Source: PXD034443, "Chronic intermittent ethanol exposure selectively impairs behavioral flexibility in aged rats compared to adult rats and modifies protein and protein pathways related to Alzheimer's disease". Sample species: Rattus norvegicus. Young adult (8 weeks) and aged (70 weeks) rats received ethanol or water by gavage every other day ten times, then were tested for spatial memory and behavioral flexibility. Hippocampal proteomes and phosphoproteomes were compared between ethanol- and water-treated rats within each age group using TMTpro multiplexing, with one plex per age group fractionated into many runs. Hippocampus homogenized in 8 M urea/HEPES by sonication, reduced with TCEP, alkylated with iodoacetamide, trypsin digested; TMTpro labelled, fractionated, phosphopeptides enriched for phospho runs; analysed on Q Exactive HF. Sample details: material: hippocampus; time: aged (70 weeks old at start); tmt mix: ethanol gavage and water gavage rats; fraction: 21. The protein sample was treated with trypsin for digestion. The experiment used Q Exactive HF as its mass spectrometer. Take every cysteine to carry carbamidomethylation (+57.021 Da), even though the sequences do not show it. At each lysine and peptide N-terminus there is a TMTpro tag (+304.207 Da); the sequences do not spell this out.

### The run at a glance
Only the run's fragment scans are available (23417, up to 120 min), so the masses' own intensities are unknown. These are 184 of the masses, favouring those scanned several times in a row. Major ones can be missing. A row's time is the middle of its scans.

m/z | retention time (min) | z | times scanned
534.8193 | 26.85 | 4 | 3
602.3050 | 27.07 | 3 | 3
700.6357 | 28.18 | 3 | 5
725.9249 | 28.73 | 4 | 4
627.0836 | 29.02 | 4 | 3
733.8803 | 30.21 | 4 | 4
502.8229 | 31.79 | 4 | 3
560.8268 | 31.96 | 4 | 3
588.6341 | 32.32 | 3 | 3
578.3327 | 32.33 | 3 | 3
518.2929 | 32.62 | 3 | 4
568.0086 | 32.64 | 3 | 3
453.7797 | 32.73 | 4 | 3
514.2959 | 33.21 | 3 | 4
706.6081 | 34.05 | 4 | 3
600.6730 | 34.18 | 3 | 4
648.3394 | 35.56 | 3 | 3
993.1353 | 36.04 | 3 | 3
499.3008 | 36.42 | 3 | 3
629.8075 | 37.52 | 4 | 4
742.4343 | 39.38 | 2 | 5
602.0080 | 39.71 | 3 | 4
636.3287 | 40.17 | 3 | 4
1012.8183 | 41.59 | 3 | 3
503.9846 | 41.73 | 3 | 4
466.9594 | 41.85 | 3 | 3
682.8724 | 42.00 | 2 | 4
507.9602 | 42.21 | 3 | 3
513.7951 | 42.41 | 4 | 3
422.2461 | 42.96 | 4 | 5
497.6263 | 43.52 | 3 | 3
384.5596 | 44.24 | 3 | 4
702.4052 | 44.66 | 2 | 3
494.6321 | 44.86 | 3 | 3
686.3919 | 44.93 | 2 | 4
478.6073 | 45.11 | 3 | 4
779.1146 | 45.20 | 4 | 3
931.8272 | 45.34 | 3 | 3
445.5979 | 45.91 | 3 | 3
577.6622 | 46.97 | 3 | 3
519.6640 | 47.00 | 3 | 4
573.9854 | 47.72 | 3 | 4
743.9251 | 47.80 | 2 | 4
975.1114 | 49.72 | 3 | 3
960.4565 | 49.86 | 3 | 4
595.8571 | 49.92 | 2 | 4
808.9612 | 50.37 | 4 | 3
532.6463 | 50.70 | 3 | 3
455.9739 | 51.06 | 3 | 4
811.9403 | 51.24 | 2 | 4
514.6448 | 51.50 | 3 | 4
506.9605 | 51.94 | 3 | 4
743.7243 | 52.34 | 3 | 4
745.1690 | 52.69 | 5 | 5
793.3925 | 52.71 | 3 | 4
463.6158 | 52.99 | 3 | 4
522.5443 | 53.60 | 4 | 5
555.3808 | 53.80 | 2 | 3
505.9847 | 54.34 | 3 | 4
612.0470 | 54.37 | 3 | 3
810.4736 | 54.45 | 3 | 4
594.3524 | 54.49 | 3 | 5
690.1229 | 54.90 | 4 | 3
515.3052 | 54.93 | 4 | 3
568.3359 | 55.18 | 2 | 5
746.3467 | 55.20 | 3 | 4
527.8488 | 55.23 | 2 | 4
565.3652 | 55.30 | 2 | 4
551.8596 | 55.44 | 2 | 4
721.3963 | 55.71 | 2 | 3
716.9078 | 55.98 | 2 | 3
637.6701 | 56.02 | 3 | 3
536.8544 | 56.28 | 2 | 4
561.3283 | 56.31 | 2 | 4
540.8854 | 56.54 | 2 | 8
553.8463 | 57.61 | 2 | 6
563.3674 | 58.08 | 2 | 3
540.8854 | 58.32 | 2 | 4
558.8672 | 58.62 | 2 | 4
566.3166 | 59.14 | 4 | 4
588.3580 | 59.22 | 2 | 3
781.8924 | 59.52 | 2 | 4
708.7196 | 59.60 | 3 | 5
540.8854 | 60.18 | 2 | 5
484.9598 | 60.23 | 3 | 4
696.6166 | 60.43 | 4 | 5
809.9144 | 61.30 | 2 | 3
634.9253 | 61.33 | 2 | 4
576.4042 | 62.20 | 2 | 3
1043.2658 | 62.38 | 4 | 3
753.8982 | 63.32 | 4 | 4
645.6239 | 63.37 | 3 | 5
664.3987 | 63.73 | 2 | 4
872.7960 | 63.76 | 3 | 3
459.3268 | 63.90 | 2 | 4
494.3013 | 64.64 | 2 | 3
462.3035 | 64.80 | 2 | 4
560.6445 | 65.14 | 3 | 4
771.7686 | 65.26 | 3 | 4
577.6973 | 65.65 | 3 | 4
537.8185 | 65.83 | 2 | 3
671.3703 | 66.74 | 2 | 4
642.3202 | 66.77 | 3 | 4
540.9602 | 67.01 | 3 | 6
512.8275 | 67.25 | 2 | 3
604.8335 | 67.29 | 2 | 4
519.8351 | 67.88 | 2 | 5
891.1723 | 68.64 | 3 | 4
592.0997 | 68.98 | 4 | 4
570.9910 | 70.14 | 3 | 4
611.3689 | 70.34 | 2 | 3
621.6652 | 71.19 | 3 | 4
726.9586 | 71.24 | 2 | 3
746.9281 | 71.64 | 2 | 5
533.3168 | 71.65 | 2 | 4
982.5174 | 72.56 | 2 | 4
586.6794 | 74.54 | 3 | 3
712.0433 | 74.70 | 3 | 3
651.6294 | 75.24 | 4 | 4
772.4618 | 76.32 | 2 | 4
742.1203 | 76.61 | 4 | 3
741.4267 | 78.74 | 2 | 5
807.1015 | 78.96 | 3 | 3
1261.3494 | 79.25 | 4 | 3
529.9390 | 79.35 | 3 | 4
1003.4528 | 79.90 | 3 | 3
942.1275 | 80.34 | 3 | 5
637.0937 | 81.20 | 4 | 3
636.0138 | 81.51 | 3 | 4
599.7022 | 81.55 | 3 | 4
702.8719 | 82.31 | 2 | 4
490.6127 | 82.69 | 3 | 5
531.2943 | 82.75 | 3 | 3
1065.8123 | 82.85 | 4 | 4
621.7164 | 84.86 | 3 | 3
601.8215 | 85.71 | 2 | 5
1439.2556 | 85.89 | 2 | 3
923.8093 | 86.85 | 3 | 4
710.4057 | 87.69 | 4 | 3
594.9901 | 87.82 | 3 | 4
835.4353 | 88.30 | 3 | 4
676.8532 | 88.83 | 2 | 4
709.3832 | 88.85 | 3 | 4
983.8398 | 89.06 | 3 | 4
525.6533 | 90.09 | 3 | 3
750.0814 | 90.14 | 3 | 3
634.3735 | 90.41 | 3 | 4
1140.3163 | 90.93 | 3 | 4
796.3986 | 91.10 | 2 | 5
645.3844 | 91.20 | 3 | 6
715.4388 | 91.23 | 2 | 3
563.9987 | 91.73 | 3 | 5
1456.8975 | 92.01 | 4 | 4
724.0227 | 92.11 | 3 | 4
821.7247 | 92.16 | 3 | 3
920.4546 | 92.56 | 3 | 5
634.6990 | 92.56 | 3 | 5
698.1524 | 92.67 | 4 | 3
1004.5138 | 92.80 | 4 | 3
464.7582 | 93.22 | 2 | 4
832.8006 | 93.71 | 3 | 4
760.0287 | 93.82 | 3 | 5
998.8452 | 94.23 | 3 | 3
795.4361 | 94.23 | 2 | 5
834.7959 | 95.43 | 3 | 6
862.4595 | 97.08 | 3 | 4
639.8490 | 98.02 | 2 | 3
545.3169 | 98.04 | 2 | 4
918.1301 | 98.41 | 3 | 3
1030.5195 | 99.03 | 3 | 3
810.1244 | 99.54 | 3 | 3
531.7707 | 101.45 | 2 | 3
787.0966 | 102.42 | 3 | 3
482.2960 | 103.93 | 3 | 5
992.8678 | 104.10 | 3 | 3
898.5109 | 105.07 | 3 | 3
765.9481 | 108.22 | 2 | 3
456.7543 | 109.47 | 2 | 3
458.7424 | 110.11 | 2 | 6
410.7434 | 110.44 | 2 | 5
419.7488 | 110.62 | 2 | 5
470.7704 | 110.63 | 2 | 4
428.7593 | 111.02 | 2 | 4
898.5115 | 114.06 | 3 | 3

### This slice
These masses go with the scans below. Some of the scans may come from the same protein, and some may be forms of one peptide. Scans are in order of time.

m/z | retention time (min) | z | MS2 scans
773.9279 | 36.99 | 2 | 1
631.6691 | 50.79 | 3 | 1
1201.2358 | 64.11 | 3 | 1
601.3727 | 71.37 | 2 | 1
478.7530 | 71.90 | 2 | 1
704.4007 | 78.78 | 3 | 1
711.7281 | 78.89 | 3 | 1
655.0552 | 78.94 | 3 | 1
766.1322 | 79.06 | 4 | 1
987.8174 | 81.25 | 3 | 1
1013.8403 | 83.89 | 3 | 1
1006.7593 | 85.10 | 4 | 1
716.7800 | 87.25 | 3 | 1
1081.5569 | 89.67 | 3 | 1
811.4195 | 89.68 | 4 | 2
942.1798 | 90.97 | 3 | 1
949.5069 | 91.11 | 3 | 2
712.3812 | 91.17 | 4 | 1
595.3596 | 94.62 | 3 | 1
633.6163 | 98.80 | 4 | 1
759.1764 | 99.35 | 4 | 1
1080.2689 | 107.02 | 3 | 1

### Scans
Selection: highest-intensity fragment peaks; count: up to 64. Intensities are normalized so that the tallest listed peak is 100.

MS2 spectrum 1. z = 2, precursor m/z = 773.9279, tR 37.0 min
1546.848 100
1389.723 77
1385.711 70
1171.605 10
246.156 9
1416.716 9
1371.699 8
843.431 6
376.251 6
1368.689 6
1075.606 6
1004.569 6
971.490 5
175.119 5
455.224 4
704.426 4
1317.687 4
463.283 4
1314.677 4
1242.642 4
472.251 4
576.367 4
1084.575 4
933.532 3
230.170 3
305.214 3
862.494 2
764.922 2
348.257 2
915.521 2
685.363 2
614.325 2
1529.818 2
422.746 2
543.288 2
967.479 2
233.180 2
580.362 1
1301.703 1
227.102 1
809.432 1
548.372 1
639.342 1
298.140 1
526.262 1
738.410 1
Labelled peaks:
m/z 175.119: y1
m/z 246.156: y2
m/z 298.140: int. APE
m/z 305.214: tag ion
m/z 348.257: a1
m/z 376.251: b1
m/z 455.224: y4-NH3
m/z 463.283: b2
m/z 472.251: y4
m/z 526.262: y5-NH3
m/z 543.288: y5
m/z 548.372: a3
m/z 576.367: b3
m/z 614.325: y6
m/z 685.363: y7
m/z 704.426: b4
m/z 764.922: precursor-H2O++
m/z 843.431: y9
m/z 862.494: b6
m/z 915.521: b7-H2O
m/z 933.532: b7
m/z 971.490: y10
m/z 1004.569: b8
m/z 1075.606: b9
m/z 1084.575: y11
m/z 1171.605: y12
m/z 1301.703: b11
m/z 1546.848: precursor
Best match: ASLQASAAAPEAR (prob. 0.99)
From: AMP deaminase 2 (Ampd2, Q02356)
Apparently also in the isolation window: GYNVNDEK/2 at m/z 773.92, with y2 580.362, b3 639.342, b4 738.410, y4 809.432, b6 967.479

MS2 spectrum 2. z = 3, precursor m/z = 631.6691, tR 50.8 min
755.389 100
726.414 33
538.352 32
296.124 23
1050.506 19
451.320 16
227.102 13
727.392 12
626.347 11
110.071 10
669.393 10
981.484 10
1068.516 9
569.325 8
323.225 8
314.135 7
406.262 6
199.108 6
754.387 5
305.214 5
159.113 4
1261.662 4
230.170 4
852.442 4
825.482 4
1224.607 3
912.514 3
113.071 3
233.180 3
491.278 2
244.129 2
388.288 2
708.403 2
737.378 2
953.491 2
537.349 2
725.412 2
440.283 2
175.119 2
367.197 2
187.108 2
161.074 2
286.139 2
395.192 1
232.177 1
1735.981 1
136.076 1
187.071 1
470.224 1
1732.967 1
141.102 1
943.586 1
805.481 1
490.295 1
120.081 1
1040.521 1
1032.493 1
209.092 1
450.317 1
Labelled peaks:
m/z 136.076: immonium Y
m/z 159.113: int. SV-CO
m/z 187.071: int. GE
m/z 187.108: int. SV
m/z 199.108: int. EP-CO
m/z 209.092: int. EP-H2O
m/z 227.102: int. EP
m/z 244.129: int. SVG
m/z 296.124: int. PES-H2O
m/z 305.214: tag ion
m/z 314.135: int. PES
m/z 406.262: b1
m/z 451.320: y1
m/z 470.224: int. PESVG
m/z 538.352: y2
m/z 569.325: b2
m/z 626.347: b3
m/z 669.393: y3
m/z 708.403: y4-H2O
m/z 726.414: y4
m/z 727.392: a4
m/z 737.378: b4-H2O
m/z 755.389: b4
m/z 825.482: y5
m/z 852.442: b5
m/z 912.514: y6
m/z 953.491: a6
m/z 981.484: b6
m/z 1040.521: a7
m/z 1050.506: b7-H2O
m/z 1068.516: b7
m/z 1224.607: b9
Best match: TYGEPESVGMSK (prob. 0.99)
From: Emerin (Emd, Q63190)

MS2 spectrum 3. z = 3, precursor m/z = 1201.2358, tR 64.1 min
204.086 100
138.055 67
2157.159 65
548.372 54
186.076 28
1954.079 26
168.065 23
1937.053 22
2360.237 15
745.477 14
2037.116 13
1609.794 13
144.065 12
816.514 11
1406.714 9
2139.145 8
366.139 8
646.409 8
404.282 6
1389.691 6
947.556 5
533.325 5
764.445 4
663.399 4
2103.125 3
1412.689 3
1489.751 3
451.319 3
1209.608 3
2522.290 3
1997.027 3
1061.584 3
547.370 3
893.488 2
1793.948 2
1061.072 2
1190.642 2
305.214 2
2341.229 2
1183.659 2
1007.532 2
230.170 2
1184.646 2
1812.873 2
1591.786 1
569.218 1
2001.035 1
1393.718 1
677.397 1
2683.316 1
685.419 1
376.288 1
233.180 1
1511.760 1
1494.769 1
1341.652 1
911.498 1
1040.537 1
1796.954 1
Labelled peaks:
m/z 138.055: HexNAc fragment oxonium
m/z 144.065: HexNAc fragment oxonium
m/z 168.065: HexNAc-2H2O oxonium
m/z 186.076: HexNAc-H2O oxonium
m/z 204.086: HexNAc oxonium
m/z 305.214: tag ion
m/z 366.139: HexHexNAc oxonium
m/z 376.288: a1
m/z 404.282: b1
m/z 451.319: y1
m/z 533.325: b2
m/z 548.372: y2
m/z 646.409: b3
m/z 663.399: y3
m/z 745.477: b4
m/z 764.445: y4
m/z 816.514: b5
m/z 893.488: y5
m/z 947.556: b6
m/z 1007.532: y6
m/z 1190.642: b8
m/z 1209.608: y8
m/z 1389.691: b10-NH3
m/z 1406.714: b10
m/z 1954.079: Y0
m/z 2157.159: Y1
m/z 2360.237: Y2
m/z 2522.290: Y3
Best match: VELVAMNETDPK carrying about 1648 Da of N-glycan of unsettled composition (prob. 0.90)
From: Glutamate receptor ionotropic, NMDA 2B (Grin2b, Q00960)

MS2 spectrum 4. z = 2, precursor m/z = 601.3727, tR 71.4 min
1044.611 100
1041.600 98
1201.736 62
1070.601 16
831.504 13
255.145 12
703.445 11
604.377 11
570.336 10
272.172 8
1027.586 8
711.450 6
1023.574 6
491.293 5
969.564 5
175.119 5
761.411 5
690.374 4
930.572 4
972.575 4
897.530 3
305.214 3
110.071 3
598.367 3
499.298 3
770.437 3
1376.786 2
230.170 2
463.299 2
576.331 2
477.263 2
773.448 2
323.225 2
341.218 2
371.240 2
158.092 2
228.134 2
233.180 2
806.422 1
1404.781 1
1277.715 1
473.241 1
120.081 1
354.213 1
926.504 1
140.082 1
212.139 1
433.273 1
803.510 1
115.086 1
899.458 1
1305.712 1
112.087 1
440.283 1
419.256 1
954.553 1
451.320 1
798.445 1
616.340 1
Labelled peaks:
m/z 112.087: immonium R-NH3
m/z 158.092: y1-NH3
m/z 175.119: y1
m/z 255.145: y2-NH3
m/z 272.172: y2
m/z 305.214: tag ion
m/z 354.213: y3-NH3
m/z 371.240: y3
m/z 463.299: a1
m/z 491.293: b1
m/z 499.298: y4
m/z 598.367: y5
m/z 604.377: b2
m/z 703.445: b3
m/z 711.450: y6
m/z 803.510: a4
m/z 831.504: b4
m/z 930.572: b5
m/z 1201.736: precursor
Best match: WLVQVPR (prob. 0.99)
From: AMP deaminase 2 (Ampd2, Q02356)

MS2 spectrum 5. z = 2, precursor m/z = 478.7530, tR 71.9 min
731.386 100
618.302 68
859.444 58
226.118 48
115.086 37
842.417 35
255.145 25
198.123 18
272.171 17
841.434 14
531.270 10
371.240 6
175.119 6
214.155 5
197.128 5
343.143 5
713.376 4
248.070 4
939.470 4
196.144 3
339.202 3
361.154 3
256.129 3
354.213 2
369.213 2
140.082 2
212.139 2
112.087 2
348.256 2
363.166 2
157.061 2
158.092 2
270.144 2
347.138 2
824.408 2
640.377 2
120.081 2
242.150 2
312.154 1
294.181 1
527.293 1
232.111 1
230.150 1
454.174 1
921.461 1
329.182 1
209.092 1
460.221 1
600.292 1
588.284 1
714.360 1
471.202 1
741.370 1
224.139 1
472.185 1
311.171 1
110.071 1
Labelled peaks: none made
Best match: not identified

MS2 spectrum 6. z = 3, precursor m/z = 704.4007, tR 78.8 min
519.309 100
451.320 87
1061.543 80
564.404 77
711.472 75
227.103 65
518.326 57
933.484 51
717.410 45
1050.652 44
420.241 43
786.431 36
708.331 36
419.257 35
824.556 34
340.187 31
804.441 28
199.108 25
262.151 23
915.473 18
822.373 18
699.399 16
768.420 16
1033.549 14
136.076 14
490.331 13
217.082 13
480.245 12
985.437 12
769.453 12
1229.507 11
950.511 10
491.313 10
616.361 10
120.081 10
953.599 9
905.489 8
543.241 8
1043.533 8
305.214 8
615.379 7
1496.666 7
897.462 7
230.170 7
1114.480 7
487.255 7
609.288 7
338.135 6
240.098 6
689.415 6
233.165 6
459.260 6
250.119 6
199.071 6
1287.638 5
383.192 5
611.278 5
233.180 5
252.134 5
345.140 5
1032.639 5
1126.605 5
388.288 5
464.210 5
Labelled peaks:
m/z 120.081: immonium F
m/z 199.071: int. SE-H2O
m/z 199.108: int. PT
m/z 217.082: int. SE
m/z 227.103: int. PE
m/z 305.214: tag ion
m/z 340.187: int. PEL
m/z 345.140: int. SEQ
m/z 420.241: b1
m/z 451.320: y1
m/z 487.255: int. PELF
m/z 491.313: a2
m/z 519.309: b2
m/z 543.241: int. PTSEQ
m/z 564.404: y2
m/z 616.361: b3
m/z 689.415: a4
m/z 699.399: b4-H2O
m/z 711.472: y3
m/z 717.410: b4
m/z 786.431: b5-H2O
m/z 804.441: b5
m/z 824.556: y4
m/z 905.489: a6
m/z 915.473: b6-H2O
m/z 933.484: b6
m/z 953.599: y5
m/z 1032.639: y6-H2O
m/z 1033.549: a7
m/z 1043.533: b7-H2O
m/z 1050.652: y6
m/z 1061.543: b7
m/z 1287.638: b9
Best match: DVPTSEQPELFLK (prob. 0.99)
From: Serine/threonine-protein phosphatase 2A 56 kDa regulatory subunit (Ppp2r5e, A0ABK0LBC2)
Apparently also in the isolation window: NVPPGLDEYNPFSDSR/3 at m/z 704.35, with y2 262.151, y4 464.210, b2 518.326, y5 611.278, b3 615.379, y6 708.331, b5 769.453, y7 822.373, y8 985.437, y9 1114.480, b8 1126.605, y10 1229.507, y13 1496.666

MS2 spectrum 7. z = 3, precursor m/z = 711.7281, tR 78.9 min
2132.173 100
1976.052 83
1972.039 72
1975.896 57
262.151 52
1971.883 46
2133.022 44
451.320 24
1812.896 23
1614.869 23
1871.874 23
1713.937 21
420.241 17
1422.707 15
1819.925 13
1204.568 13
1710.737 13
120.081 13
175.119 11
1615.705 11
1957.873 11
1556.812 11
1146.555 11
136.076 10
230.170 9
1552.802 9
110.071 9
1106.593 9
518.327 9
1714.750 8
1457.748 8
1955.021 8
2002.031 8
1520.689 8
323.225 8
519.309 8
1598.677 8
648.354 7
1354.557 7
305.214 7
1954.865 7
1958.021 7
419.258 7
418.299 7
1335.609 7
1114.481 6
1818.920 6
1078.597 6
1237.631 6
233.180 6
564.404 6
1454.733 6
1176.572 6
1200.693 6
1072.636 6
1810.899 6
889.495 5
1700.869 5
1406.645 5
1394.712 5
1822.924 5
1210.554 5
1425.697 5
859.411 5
Labelled peaks:
m/z 120.081: immonium F
m/z 305.214: tag ion
m/z 420.241: b1
m/z 451.320: y1
m/z 519.309: b2
m/z 564.404: y2
m/z 1072.636: y6
m/z 1200.693: y7
m/z 1394.712: a10
m/z 1422.707: b10
m/z 1614.869: y11
m/z 1713.937: y12
Best match: DVPTSEQPELFLK plus a sodium ion in place of a proton (+21.982 Da), site not determined (prob. 0.40) / something else (prob. 0.60)
From: Serine/threonine-protein phosphatase 2A 56 kDa regulatory subunit (Ppp2r5e, A0ABK0LBC2), if the peptide is right

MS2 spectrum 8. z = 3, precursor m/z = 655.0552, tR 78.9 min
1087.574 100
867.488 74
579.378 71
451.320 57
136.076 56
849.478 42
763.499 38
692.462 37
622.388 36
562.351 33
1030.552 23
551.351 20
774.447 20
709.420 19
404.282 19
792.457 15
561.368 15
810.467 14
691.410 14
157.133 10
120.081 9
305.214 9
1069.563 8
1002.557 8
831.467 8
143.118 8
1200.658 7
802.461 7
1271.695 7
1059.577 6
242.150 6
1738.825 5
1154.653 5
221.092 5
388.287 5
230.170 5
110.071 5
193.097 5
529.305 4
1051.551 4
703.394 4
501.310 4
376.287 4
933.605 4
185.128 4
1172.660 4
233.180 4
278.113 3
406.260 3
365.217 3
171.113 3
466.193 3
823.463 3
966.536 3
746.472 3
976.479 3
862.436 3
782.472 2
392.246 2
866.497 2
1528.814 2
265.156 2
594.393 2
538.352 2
Labelled peaks:
m/z 120.081: immonium F
m/z 136.076: immonium Y
m/z 143.118: int. GI-CO
m/z 157.133: int. IA-CO
m/z 171.113: int. GI
m/z 185.128: int. IA
m/z 193.097: int. GY-CO
m/z 221.092: int. GY
m/z 242.150: int. IQ
m/z 278.113: int. GYG
m/z 305.214: tag ion
m/z 376.287: a1
m/z 404.282: b1
m/z 451.320: y1
m/z 551.351: b2
m/z 561.368: y2-H2O
m/z 562.351: y2-NH3
m/z 579.378: y2
m/z 594.393: a3
m/z 622.388: b3
m/z 691.410: b4-H2O
m/z 692.462: y3
m/z 709.420: b4
m/z 746.472: y4-NH3
m/z 763.499: y4
m/z 782.472: a5
m/z 792.457: b5-H2O
m/z 810.467: b5
m/z 849.478: b6-H2O
m/z 867.488: b6
m/z 933.605: y6
m/z 1002.557: a7
m/z 1030.552: b7
m/z 1059.577: a8
m/z 1069.563: b8-H2O
m/z 1087.574: b8
m/z 1172.660: a9
m/z 1200.658: b9
m/z 1271.695: b10
Best match: VFASTGYGIAIQK (prob. 0.99)
From: Glutamate receptor ionotropic, NMDA 2B (Grin2b, Q00960)

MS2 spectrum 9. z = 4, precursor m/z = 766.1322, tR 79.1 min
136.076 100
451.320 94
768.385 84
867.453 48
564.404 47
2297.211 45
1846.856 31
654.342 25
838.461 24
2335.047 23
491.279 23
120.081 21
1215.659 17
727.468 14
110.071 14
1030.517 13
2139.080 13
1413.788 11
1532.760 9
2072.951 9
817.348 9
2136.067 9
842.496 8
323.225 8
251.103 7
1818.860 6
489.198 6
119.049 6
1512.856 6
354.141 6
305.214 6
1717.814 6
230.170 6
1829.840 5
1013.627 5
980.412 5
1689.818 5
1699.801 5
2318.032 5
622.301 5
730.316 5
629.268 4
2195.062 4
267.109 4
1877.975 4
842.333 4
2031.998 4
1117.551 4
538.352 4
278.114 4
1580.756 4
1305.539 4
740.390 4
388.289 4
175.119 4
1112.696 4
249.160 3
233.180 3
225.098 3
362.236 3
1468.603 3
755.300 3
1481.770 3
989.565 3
Labelled peaks:
m/z 110.071: immonium H
m/z 120.081: immonium F
m/z 136.076: immonium Y
m/z 225.098: int. SH
m/z 251.103: int. YS
m/z 267.109: int. HE
m/z 278.114: int. YN
m/z 305.214: tag ion
m/z 354.141: int. SHE
m/z 362.236: b1
m/z 451.320: y1
m/z 489.198: int. PEFD
m/z 491.279: b2
m/z 564.404: y2
m/z 654.342: b3
m/z 727.468: y3
m/z 740.390: a4
m/z 768.385: b4
m/z 842.496: y4
m/z 867.453: b5
m/z 989.565: y5
m/z 1030.517: b6
m/z 1117.551: b7
m/z 1215.659: y7
m/z 1481.770: y9
m/z 1580.756: b11
m/z 1689.818: a12
m/z 1699.801: b12-H2O
m/z 1717.814: b12
m/z 1818.860: a13
m/z 1829.840: b13-NH3
m/z 1846.856: b13
m/z 2031.998: y14
m/z 2072.951: b15
m/z 2195.062: y15
m/z 2318.032: b17-NH3
m/z 2335.047: b17
Best match: GEYNVYSTFQSHEPEFDYLK (prob. 0.99)
From: Serine/threonine-protein phosphatase 2A 55 kDa regulatory subunit B alpha isoform (Ppp2r2a, P36876) (or a close relative)

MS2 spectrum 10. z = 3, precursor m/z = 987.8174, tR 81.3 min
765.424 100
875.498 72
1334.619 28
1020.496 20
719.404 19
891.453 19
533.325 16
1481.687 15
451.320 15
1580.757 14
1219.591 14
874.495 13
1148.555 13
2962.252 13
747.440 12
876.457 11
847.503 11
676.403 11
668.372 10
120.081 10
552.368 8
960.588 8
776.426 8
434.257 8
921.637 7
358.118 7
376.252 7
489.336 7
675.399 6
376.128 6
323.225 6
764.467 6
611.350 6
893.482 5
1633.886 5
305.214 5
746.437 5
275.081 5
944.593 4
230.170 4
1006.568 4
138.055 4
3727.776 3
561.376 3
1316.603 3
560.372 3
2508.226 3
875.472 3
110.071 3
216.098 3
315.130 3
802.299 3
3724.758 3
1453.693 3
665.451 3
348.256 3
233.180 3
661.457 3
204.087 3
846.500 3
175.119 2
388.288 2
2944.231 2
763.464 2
Labelled peaks:
m/z 120.081: immonium F
m/z 216.098: int. NT
m/z 275.081: int. CN
m/z 305.214: tag ion
m/z 315.130: int. QAD
m/z 358.118: int. CNT-H2O
m/z 376.128: int. CNT
m/z 434.257: b1
m/z 451.320: y1
m/z 533.325: b2
m/z 611.350: y2
m/z 668.372: y3
m/z 719.404: b3
m/z 765.424: y4
m/z 776.426: b4
m/z 876.457: y5-NH3
m/z 891.453: b5
m/z 893.482: y5
m/z 1006.568: y6
m/z 1020.496: b6
m/z 1148.555: b7
m/z 1219.591: b8
m/z 1316.603: b9-H2O
m/z 1334.619: b9
m/z 1453.693: a10
m/z 1481.687: b10
m/z 1580.757: b11
Best match: EVWGDEQADFVCNTLQPGCK (prob. 0.99)
From: Gap junction beta-2 protein (Gjb2, P21994)

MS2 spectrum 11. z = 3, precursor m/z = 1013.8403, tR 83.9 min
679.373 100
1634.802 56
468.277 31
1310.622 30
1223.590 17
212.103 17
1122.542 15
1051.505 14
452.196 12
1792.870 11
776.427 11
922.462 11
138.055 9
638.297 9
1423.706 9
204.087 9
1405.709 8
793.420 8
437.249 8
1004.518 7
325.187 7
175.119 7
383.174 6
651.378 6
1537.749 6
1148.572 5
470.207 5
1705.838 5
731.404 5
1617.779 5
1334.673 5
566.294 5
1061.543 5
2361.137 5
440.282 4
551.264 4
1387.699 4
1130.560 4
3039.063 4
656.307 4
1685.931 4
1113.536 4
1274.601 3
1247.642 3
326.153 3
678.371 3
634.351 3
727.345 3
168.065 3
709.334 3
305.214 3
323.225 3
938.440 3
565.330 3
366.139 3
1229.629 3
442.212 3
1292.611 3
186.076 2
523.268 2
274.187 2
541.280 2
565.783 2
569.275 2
Labelled peaks:
m/z 175.119: y1
m/z 212.103: int. PN
m/z 274.187: y2
m/z 305.214: tag ion
m/z 325.187: int. PNL
m/z 326.153: int. PPM
m/z 383.174: int. PPMG
m/z 437.249: y3
m/z 440.282: a1
m/z 468.277: b1
m/z 470.207: int. PPMGS
m/z 565.330: b2
m/z 566.294: y4
m/z 569.275: int. PPMGSV
m/z 651.378: a3
m/z 679.373: b3
m/z 776.427: b4
m/z 793.420: y6
m/z 922.462: y7
m/z 1004.518: b6
m/z 1051.505: y8
m/z 1061.543: b7
m/z 1122.542: y9
m/z 1130.560: b8-H2O
m/z 1148.572: b8
m/z 1223.590: y10
m/z 1229.629: b9-H2O
m/z 1247.642: b9
m/z 1292.611: y11-H2O
m/z 1310.622: y11
m/z 1334.673: b10
m/z 1387.699: b11-H2O
m/z 1405.709: b11
m/z 1423.706: y12
m/z 1537.749: y13
m/z 1617.779: y14-NH3
m/z 1634.802: y14
m/z 1705.838: y15
m/z 1792.870: y16
m/z 2361.137: b20
Best match: YPNPPMGSVSAPNLSTAEENLEYVR (prob. 0.99)
From: Crk-like protein (Crkl, Q5U2U2)

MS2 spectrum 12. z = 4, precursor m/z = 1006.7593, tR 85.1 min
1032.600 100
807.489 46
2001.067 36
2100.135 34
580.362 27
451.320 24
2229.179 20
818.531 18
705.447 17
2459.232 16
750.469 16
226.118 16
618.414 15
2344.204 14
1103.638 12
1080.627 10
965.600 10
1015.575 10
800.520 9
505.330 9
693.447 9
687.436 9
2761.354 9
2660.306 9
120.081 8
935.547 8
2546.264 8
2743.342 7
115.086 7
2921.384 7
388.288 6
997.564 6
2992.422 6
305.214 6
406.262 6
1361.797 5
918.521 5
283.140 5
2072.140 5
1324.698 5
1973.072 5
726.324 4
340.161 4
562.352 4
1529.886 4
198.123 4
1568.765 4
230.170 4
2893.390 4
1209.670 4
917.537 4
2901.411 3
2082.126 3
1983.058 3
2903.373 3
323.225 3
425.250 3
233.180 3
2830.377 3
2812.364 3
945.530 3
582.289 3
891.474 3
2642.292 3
Labelled peaks:
m/z 120.081: immonium F
m/z 198.123: int. PQ-CO
m/z 226.118: int. PQ
m/z 283.140: int. PQG
m/z 305.214: tag ion
m/z 340.161: int. PQGG
m/z 406.262: b1
m/z 451.320: y1
m/z 505.330: b2
m/z 562.352: y2-H2O
m/z 580.362: y2
m/z 582.289: int. PQGGLE
m/z 618.414: b3
m/z 687.436: b4-H2O
m/z 693.447: y3
m/z 705.447: b4
m/z 750.469: y4
m/z 800.520: b5-H2O
m/z 807.489: y5
m/z 818.531: b5
m/z 917.537: y6-H2O
m/z 918.521: y6-NH3
m/z 935.547: y6
m/z 965.600: b6
m/z 1015.575: y7-NH3
m/z 1032.600: y7
m/z 1080.627: b7
m/z 1103.638: y8
m/z 1209.670: b8
m/z 1324.698: b9
m/z 1568.765: b11
m/z 1973.072: a12
m/z 1983.058: b12-H2O
m/z 2001.067: b12
m/z 2072.140: a13
m/z 2082.126: b13-H2O
m/z 2100.135: b13
m/z 2229.179: b14
m/z 2344.204: b15
m/z 2459.232: b16
m/z 2546.264: b17
m/z 2642.292: b18-H2O
m/z 2660.306: b18
m/z 2743.342: b19-H2O
m/z 2761.354: b19
m/z 2893.390: a20
m/z 2903.373: b20-H2O
m/z 2921.384: b20
m/z 2992.422: b21
Best match: TVLSLFDEDEDKVEDDSNTCAPQGGLEK (prob. 0.99)
From: WASH complex subunit 2 (Washc2, Q80X08)

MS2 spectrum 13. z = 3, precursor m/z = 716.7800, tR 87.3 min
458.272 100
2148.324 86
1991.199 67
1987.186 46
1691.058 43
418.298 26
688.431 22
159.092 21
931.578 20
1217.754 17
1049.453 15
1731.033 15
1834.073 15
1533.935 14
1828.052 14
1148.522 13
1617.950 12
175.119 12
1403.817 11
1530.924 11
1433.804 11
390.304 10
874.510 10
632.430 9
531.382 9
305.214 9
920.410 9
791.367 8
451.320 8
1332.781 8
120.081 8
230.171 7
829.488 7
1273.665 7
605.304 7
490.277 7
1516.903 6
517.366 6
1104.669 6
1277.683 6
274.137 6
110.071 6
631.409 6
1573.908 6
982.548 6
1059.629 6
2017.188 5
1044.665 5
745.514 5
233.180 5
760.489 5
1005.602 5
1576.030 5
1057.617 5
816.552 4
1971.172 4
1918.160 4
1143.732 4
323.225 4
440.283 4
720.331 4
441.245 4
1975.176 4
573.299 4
Labelled peaks:
m/z 175.119: y1
m/z 305.214: tag ion
m/z 390.304: a1
m/z 418.298: b1
m/z 441.245: y4-NH3
m/z 458.272: y4
m/z 531.382: b2
m/z 573.299: y5
m/z 632.430: b3
m/z 745.514: b4
m/z 760.489: int. DIVK
m/z 816.552: b5
m/z 931.578: b6
m/z 1005.602: y6
m/z 1044.665: b7
m/z 1104.669: y7
m/z 1143.732: b8
m/z 1217.754: y8
m/z 1332.781: y9
m/z 1403.817: y10
m/z 1516.903: y11
m/z 1576.030: b9
m/z 1617.950: y12
m/z 1691.058: b10
m/z 1731.033: y13
m/z 2148.324: precursor
Best match: IITLADIVKDPVSR (prob. 0.99)
From: Casein kinase II subunit alpha (Csnk2a1, P19139)

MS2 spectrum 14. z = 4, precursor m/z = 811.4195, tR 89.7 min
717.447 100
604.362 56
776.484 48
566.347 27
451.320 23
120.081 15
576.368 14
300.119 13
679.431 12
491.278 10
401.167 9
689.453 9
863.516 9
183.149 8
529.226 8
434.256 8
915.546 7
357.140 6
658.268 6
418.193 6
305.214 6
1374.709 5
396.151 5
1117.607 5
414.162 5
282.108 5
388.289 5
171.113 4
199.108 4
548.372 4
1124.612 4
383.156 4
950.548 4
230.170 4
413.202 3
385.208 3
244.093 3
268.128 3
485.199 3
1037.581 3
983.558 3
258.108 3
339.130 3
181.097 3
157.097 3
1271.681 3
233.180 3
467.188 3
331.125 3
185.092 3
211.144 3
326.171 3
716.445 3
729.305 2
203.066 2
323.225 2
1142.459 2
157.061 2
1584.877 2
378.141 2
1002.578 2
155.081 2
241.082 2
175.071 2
Labelled peaks:
m/z 120.081: immonium F
m/z 155.081: int. GP
m/z 157.061: int. SS-H2O
m/z 157.097: int. PS-CO
m/z 171.113: int. GL
m/z 175.071: int. SS
m/z 181.097: int. PT-H2O
m/z 183.149: int. LP-CO
m/z 185.092: int. PS
m/z 199.108: int. PT
m/z 203.066: int. SD
m/z 211.144: int. LP
m/z 244.093: int. DQ
m/z 258.108: int. QE
m/z 282.108: int. PSD-H2O
m/z 300.119: int. PSD
m/z 305.214: tag ion
m/z 326.171: int. PLD
m/z 331.125: int. SDQ
m/z 357.140: int. GPSD
m/z 385.208: int. SSPL
m/z 401.167: int. PTSD
m/z 413.202: int. PSDI
m/z 434.256: b1
m/z 451.320: y1
m/z 491.278: b2
m/z 529.226: int. PTSDQ
m/z 566.347: y2
m/z 576.368: a3
m/z 604.362: b3
m/z 658.268: int. PTSDQE
m/z 679.431: y3
m/z 689.453: a4
m/z 717.447: b4
m/z 776.484: y4
m/z 863.516: y5
m/z 915.546: b6
m/z 950.548: y6
m/z 1002.578: b7
m/z 1037.581: y7
m/z 1117.607: b8
m/z 1124.612: y8
m/z 1271.681: y9
m/z 1374.709: b10
Best match: EGLLPTSDQEAGGPSDIFSSSSPLDK (prob. 0.99)
From: WASH complex subunit 2 (Washc2, Q80X08)

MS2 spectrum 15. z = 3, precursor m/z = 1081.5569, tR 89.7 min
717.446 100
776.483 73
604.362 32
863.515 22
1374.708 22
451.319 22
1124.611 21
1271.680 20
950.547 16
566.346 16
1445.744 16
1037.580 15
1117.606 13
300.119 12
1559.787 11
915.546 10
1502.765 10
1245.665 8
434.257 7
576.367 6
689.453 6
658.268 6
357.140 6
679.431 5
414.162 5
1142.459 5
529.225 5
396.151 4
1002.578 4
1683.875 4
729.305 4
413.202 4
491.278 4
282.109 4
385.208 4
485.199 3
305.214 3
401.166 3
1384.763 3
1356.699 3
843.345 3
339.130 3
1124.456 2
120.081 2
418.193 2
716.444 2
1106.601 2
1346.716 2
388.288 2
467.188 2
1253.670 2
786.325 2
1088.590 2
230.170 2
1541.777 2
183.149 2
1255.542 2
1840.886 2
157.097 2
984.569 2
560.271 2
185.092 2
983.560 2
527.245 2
Same neutral mass as scan 14, in a different charge state and at about the same time. The peaks in common include that scan's y2, y3, y4, y5, y6, y7, y8 and y9.
Labelled peaks:
m/z 120.081: immonium F
m/z 157.097: int. PS-CO
m/z 185.092: int. PS
m/z 282.109: int. PSD-H2O
m/z 300.119: int. PSD
m/z 305.214: tag ion
m/z 357.140: int. GPSD
m/z 385.208: int. SSPL
m/z 401.166: int. PTSD
m/z 413.202: int. PSDI
m/z 434.257: b1
m/z 451.319: y1
m/z 491.278: b2
m/z 529.225: int. PTSDQ
m/z 560.271: int. PSDIF
m/z 566.346: y2
m/z 576.367: a3
m/z 604.362: b3
m/z 658.268: int. PTSDQE
m/z 679.431: y3
m/z 689.453: a4
m/z 717.446: b4
m/z 776.483: y4
m/z 863.515: y5
m/z 915.546: b6
m/z 950.547: y6
m/z 984.569: b7-H2O
m/z 1002.578: b7
m/z 1037.580: y7
m/z 1106.601: y8-H2O
m/z 1117.606: b8
m/z 1124.611: y8
m/z 1245.665: b9
m/z 1253.670: y9-H2O
m/z 1271.680: y9
m/z 1346.716: a10
m/z 1356.699: b10-H2O
m/z 1374.708: b10
m/z 1384.763: y10
m/z 1445.744: b11
m/z 1502.765: b12
m/z 1541.777: b13-H2O
m/z 1559.787: b13
m/z 1683.875: y13
m/z 1840.886: b16-H2O
Best match: EGLLPTSDQEAGGPSDIFSSSSPLDK (prob. 0.99)
From: WASH complex subunit 2 (Washc2, Q80X08)

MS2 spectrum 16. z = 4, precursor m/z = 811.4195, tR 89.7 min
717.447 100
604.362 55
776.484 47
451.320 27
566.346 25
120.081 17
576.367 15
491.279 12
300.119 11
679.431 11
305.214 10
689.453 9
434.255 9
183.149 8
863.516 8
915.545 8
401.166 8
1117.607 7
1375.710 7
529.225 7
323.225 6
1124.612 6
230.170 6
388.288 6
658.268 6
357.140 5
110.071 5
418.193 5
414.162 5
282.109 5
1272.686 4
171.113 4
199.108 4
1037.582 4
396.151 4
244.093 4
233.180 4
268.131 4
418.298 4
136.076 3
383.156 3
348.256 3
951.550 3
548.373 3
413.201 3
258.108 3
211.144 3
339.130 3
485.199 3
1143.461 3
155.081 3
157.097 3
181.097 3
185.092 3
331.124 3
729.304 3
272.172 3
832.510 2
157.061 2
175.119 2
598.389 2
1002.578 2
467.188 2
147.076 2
The same precursor as scan 14 and at about the same time. The peaks in common include that scan's b8, y1, y2, y3, y4, y5, y7 and y8.
Labelled peaks:
m/z 120.081: immonium F
m/z 155.081: int. GP
m/z 157.097: int. PS-CO
m/z 171.113: int. GL
m/z 181.097: int. PT-H2O
m/z 183.149: int. LP-CO
m/z 185.092: int. PS
m/z 199.108: int. PT
m/z 211.144: int. LP
m/z 244.093: int. DQ
m/z 258.108: int. QE
m/z 282.109: int. PSD-H2O
m/z 300.119: int. PSD
m/z 305.214: tag ion
m/z 331.124: int. SDQ
m/z 357.140: int. GPSD
m/z 401.166: int. PTSD
m/z 413.201: int. PSDI
m/z 434.255: b1
m/z 451.320: y1
m/z 491.279: b2
m/z 529.225: int. PTSDQ
m/z 566.346: y2
m/z 576.367: a3
m/z 604.362: b3
m/z 658.268: int. PTSDQE
m/z 679.431: y3
m/z 689.453: a4
m/z 717.447: b4
m/z 776.484: y4
m/z 863.516: y5
m/z 915.545: b6
m/z 1002.578: b7
m/z 1037.582: y7
m/z 1117.607: b8
m/z 1124.612: y8
Best match: EGLLPTSDQEAGGPSDIFSSSSPLDK (prob. 0.99)
From: WASH complex subunit 2 (Washc2, Q80X08)

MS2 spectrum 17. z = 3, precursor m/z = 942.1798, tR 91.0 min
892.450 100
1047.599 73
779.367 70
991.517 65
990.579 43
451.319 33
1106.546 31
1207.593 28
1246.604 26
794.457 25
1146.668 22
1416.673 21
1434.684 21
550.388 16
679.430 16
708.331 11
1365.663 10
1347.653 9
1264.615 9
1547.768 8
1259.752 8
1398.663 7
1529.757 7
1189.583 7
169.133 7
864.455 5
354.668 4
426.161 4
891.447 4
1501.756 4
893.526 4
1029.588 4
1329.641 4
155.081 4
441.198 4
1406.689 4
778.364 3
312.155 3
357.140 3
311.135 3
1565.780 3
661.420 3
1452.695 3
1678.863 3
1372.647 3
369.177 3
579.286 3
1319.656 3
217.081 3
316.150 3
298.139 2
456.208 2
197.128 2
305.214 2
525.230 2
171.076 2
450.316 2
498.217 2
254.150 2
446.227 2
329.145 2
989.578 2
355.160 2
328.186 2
Labelled peaks:
m/z 155.081: int. GP
m/z 169.133: int. PV-CO
m/z 197.128: int. PV
m/z 217.081: int. DT
m/z 254.150: int. VGP
m/z 298.139: int. VDT-H2O
m/z 305.214: tag ion
m/z 312.155: int. PVD
m/z 316.150: int. VDT
m/z 328.186: int. IVD
m/z 369.177: int. GPVD
m/z 441.198: int. PVDE
m/z 451.319: y1
m/z 550.388: y2
m/z 579.286: b3
m/z 661.420: y3-H2O
m/z 679.430: y3
m/z 708.331: b4
m/z 779.367: b5
m/z 794.457: y4
m/z 864.455: a6
m/z 892.450: b6
m/z 893.526: y5
m/z 990.579: y6
m/z 991.517: b7
m/z 1029.588: y7-H2O
m/z 1047.599: y7
m/z 1106.546: b8
m/z 1146.668: y8
m/z 1189.583: b9-H2O
m/z 1207.593: b9
m/z 1246.604: b10-H2O
m/z 1259.752: y9
m/z 1264.615: b10
m/z 1347.653: b11-H2O
m/z 1365.663: b11
m/z 1434.684: b12-H2O
m/z 1452.695: b12
m/z 1547.768: b13-H2O
m/z 1565.780: b13
m/z 1678.863: b14
Best match: GGCEAIVDTGTSLLVGPVDEVK (prob. 0.99)
From: Cathepsin D (Ctsd, P24268)

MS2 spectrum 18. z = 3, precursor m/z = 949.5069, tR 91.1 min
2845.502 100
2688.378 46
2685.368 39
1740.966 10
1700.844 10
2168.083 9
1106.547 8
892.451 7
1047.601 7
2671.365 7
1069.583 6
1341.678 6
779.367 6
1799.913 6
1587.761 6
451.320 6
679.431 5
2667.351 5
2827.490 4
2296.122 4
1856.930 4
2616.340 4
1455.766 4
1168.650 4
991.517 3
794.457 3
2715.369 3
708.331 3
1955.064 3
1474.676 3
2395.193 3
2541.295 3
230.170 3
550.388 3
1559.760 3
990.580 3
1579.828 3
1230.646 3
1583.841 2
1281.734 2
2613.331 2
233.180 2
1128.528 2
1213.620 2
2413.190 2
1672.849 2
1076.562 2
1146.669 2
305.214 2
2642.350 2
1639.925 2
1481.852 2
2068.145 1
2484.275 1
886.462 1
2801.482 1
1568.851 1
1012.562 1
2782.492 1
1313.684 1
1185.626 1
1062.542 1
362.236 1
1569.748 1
Labelled peaks: none made
Best match: not identified

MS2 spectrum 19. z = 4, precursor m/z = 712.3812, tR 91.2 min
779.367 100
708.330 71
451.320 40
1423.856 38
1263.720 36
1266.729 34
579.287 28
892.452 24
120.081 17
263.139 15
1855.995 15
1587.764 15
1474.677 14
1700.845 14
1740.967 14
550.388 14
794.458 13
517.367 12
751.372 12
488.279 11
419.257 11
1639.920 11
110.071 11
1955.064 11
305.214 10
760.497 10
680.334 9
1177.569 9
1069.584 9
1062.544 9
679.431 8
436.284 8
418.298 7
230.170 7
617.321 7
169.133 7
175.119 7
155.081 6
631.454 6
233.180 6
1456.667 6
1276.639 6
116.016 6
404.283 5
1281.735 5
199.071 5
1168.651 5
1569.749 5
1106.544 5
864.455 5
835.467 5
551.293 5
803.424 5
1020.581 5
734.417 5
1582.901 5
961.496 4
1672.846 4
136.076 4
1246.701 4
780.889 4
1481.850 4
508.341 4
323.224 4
Against scan 17, the neutral mass is about 21.98 Da heavier. Recurring here: that scan's b3, b4, b5, b6, b8, y1, y2 and y3. Moved by the same mass: that scan's y7 to 1069.584, y8 to 1168.651, y9 to 1281.735.
Labelled peaks:
m/z 155.081: int. GP
m/z 305.214: tag ion
m/z 419.257: b2
m/z 451.320: y1
m/z 550.388: y2
m/z 551.293: a3
m/z 579.287: b3
m/z 679.431: y3
m/z 680.334: a4
m/z 708.330: b4
m/z 751.372: a5
m/z 779.367: b5
m/z 864.455: a6
m/z 892.452: b6
m/z 1069.584: y7
m/z 1106.544: b8
m/z 1168.651: y8
m/z 1263.720: y9-H2O
m/z 1281.735: y9
m/z 1481.850: y11
m/z 1582.901: y12
m/z 1639.920: y13
m/z 1740.967: y14
m/z 1855.995: y15
m/z 1955.064: y16
Best match: GGCEAIVDTGTSLLVGPVDEVK + a sodium ion in place of a proton (+21.982 Da) (site open) (prob. 0.90)
From: Cathepsin D (Ctsd, P24268)

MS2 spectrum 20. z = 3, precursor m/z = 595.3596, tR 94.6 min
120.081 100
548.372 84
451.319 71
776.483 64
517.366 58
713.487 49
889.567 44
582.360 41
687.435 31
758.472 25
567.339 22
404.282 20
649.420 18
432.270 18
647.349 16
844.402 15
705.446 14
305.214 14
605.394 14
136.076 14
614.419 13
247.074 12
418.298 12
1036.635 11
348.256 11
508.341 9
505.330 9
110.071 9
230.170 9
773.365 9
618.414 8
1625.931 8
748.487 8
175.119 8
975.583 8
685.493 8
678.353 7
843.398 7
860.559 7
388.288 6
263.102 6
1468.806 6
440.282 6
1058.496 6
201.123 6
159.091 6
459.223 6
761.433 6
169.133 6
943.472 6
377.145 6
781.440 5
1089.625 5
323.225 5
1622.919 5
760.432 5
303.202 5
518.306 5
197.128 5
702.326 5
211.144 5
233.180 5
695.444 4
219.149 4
Labelled peaks:
m/z 120.081: immonium F
m/z 305.214: tag ion
m/z 377.145: int. FDN
m/z 404.282: b1
m/z 451.319: y1
m/z 459.223: int. PVFD
m/z 517.366: b2
m/z 582.360: y2
m/z 614.419: b3
m/z 685.493: a4
m/z 695.444: y3
m/z 713.487: b4
m/z 860.559: b5
m/z 975.583: b6
m/z 1089.625: b7
Best match: VLPVFDNLMK (prob. 0.99)
From: Cathepsin D (Ctsd, P24268)

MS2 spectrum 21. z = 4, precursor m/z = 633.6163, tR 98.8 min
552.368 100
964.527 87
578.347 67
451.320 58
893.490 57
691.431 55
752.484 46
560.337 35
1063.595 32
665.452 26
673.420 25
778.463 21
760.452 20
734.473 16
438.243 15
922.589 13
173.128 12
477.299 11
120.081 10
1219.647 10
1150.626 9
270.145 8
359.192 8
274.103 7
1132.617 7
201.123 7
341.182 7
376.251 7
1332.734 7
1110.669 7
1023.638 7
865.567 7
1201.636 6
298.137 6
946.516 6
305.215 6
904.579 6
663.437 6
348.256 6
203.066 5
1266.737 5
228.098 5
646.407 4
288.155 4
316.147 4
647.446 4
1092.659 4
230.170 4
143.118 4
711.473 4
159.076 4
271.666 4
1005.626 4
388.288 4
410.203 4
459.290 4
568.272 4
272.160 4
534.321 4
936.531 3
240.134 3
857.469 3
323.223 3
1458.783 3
Labelled peaks: none made
Best match: unidentified

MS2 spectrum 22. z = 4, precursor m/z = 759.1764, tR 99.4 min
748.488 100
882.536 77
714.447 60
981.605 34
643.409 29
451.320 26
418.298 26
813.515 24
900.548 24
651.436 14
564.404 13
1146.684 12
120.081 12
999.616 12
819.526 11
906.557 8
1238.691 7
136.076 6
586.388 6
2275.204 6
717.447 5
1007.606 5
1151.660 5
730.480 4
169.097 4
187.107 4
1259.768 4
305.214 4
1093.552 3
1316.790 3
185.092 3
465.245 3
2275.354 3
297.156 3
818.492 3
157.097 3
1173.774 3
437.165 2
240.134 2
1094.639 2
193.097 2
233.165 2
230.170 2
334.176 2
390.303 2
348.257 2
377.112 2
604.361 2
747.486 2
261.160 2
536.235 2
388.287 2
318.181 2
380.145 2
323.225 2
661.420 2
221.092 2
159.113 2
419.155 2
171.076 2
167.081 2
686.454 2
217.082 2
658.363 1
Labelled peaks:
m/z 120.081: immonium F
m/z 136.076: immonium Y
m/z 157.097: int. PS-CO
m/z 159.113: int. VS-CO
m/z 167.081: int. PS-H2O
m/z 169.097: int. PA
m/z 185.092: int. PS
m/z 187.107: int. VS
m/z 193.097: int. GY-CO
m/z 217.082: int. TD
m/z 221.092: int. GY
m/z 233.165: int. FL-CO
m/z 261.160: int. FL
m/z 297.156: int. PAGA
m/z 305.214: tag ion
m/z 318.181: int. FLG
m/z 334.176: int. SVF
m/z 380.145: int. YTD
m/z 390.303: a1
m/z 418.298: b1
m/z 437.165: int. GYTD
m/z 451.320: y1
m/z 564.404: y2
m/z 586.388: b3
m/z 643.409: b4
m/z 651.436: y3
m/z 686.454: a5
m/z 714.447: b5
m/z 730.480: y4-H2O
m/z 748.488: y4
m/z 813.515: b6
m/z 819.526: y5
m/z 882.536: b7-H2O
m/z 900.548: b7
m/z 906.557: y6
m/z 981.605: b8-H2O
m/z 999.616: b8
m/z 1007.606: y7
m/z 1094.639: y8
m/z 1146.684: b9
m/z 1151.660: y9
m/z 1238.691: y10
m/z 1259.768: b10
m/z 1316.790: b11
Best match: IPAGAVSVFLGYTDVSGSTSAPSLK picked at isotope +1 (prob. 0.99)
From: WASH complex subunit 2 (Washc2, Q80X08)

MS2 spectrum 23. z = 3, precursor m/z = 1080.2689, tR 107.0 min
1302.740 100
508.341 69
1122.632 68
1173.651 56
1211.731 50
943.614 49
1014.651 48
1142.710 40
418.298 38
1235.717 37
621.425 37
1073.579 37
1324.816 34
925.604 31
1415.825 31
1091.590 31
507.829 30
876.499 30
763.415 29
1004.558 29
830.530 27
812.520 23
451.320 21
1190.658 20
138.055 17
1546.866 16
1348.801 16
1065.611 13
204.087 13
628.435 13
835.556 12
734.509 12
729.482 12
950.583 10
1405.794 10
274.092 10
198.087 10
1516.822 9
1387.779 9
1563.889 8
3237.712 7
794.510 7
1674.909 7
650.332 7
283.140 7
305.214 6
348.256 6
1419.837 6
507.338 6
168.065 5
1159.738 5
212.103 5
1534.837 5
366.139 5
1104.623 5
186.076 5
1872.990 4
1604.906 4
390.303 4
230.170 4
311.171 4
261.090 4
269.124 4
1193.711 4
Labelled peaks:
m/z 261.090: int. ME
m/z 305.214: tag ion
m/z 390.303: a1
m/z 418.298: b1
m/z 451.320: y1
m/z 508.341: y2
m/z 621.425: y3
m/z 628.435: b3
m/z 729.482: b4
m/z 734.509: y4
m/z 812.520: b5-H2O
m/z 830.530: b5
m/z 835.556: y5
m/z 925.604: b6-H2O
m/z 943.614: b6
m/z 950.583: y6
m/z 1014.651: b7
m/z 1065.611: y7
m/z 1104.623: y8-H2O
m/z 1122.632: y8
m/z 1142.710: b8
m/z 1235.717: y9
m/z 1302.740: b9
m/z 1348.801: y10
m/z 1415.825: b10
m/z 1419.837: y11
m/z 1546.866: b11
m/z 1563.889: y13
m/z 1674.909: y14-H2O
m/z 1872.990: b15-H2O
Best match: LPLTTLAQCLMEGSAILGDDTLLGK (prob. 0.99)
From: Rho GTPase-activating protein 44 (Arhgap44, F1LQX4)

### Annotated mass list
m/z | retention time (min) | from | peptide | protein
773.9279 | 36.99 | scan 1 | ASLQASAAAPEAR | Ampd2
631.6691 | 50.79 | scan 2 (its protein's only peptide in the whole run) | TYGEPESVGMSK | Emd (rests on one peptide)
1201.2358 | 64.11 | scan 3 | VELVAMNETDPK carrying about 1648 Da of N-glycan of unsettled composition | Grin2b
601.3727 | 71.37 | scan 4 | WLVQVPR | Ampd2
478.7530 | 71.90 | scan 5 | unassigned | -
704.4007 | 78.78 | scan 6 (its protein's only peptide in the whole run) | DVPTSEQPELFLK | Ppp2r5e (rests on one peptide)
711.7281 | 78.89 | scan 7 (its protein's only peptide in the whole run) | DVPTSEQPELFLK and a sodium ion in place of a proton (+21.982 Da), position not fixed by the fragments (only a guess) | Ppp2r5e, if the peptide is right (rests on one peptide)
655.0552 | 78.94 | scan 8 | VFASTGYGIAIQK | Grin2b
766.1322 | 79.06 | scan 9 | GEYNVYSTFQSHEPEFDYLK | Ppp2r2a (or a close relative)
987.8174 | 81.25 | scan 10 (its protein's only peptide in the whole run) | EVWGDEQADFVCNTLQPGCK | Gjb2 (rests on one peptide)
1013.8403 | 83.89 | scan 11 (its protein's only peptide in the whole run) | YPNPPMGSVSAPNLSTAEENLEYVR | Crkl (rests on one peptide)
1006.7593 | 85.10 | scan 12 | TVLSLFDEDEDKVEDDSNTCAPQGGLEK | Washc2
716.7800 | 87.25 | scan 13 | IITLADIVKDPVSR | Csnk2a1
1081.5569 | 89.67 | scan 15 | EGLLPTSDQEAGGPSDIFSSSSPLDK | Washc2
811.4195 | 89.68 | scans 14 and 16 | EGLLPTSDQEAGGPSDIFSSSSPLDK | Washc2
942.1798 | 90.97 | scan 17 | GGCEAIVDTGTSLLVGPVDEVK | Ctsd
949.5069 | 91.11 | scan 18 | unassigned | -
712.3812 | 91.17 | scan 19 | GGCEAIVDTGTSLLVGPVDEVK with a sodium ion in place of a proton (+21.982 Da) (unlocalised) | Ctsd
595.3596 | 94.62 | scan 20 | VLPVFDNLMK | Ctsd
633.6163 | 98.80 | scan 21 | unassigned | -
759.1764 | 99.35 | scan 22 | IPAGAVSVFLGYTDVSGSTSAPSLK picked at isotope +1 | Washc2
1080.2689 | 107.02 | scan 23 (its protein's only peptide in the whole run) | LPLTTLAQCLMEGSAILGDDTLLGK | Arhgap44 (rests on one peptide)

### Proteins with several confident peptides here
- Scans 1 and 4: 2 peptides of AMP deaminase 2 (Ampd2, Q02356). These scans cover residues 20-32 and 516-522 of its 824 residues.
- Scans 3 and 8: 2 peptides of Glutamate receptor ionotropic, NMDA 2B (Grin2b, Q00960). These scans cover residues 68-79 and 756-768 of its 1482 residues.
- Scans 12, 14, 15, 16 and 22: 3 peptides of WASH complex subunit 2 (Washc2, Q80X08). These scans cover residues 394-418, 759-784 and 792-819 of its 1328 residues.
- Scans 17, 19 and 20: 2 peptides of Cathepsin D (Ctsd, P24268). These scans cover residues 206-215 and 283-304 of its 407 residues.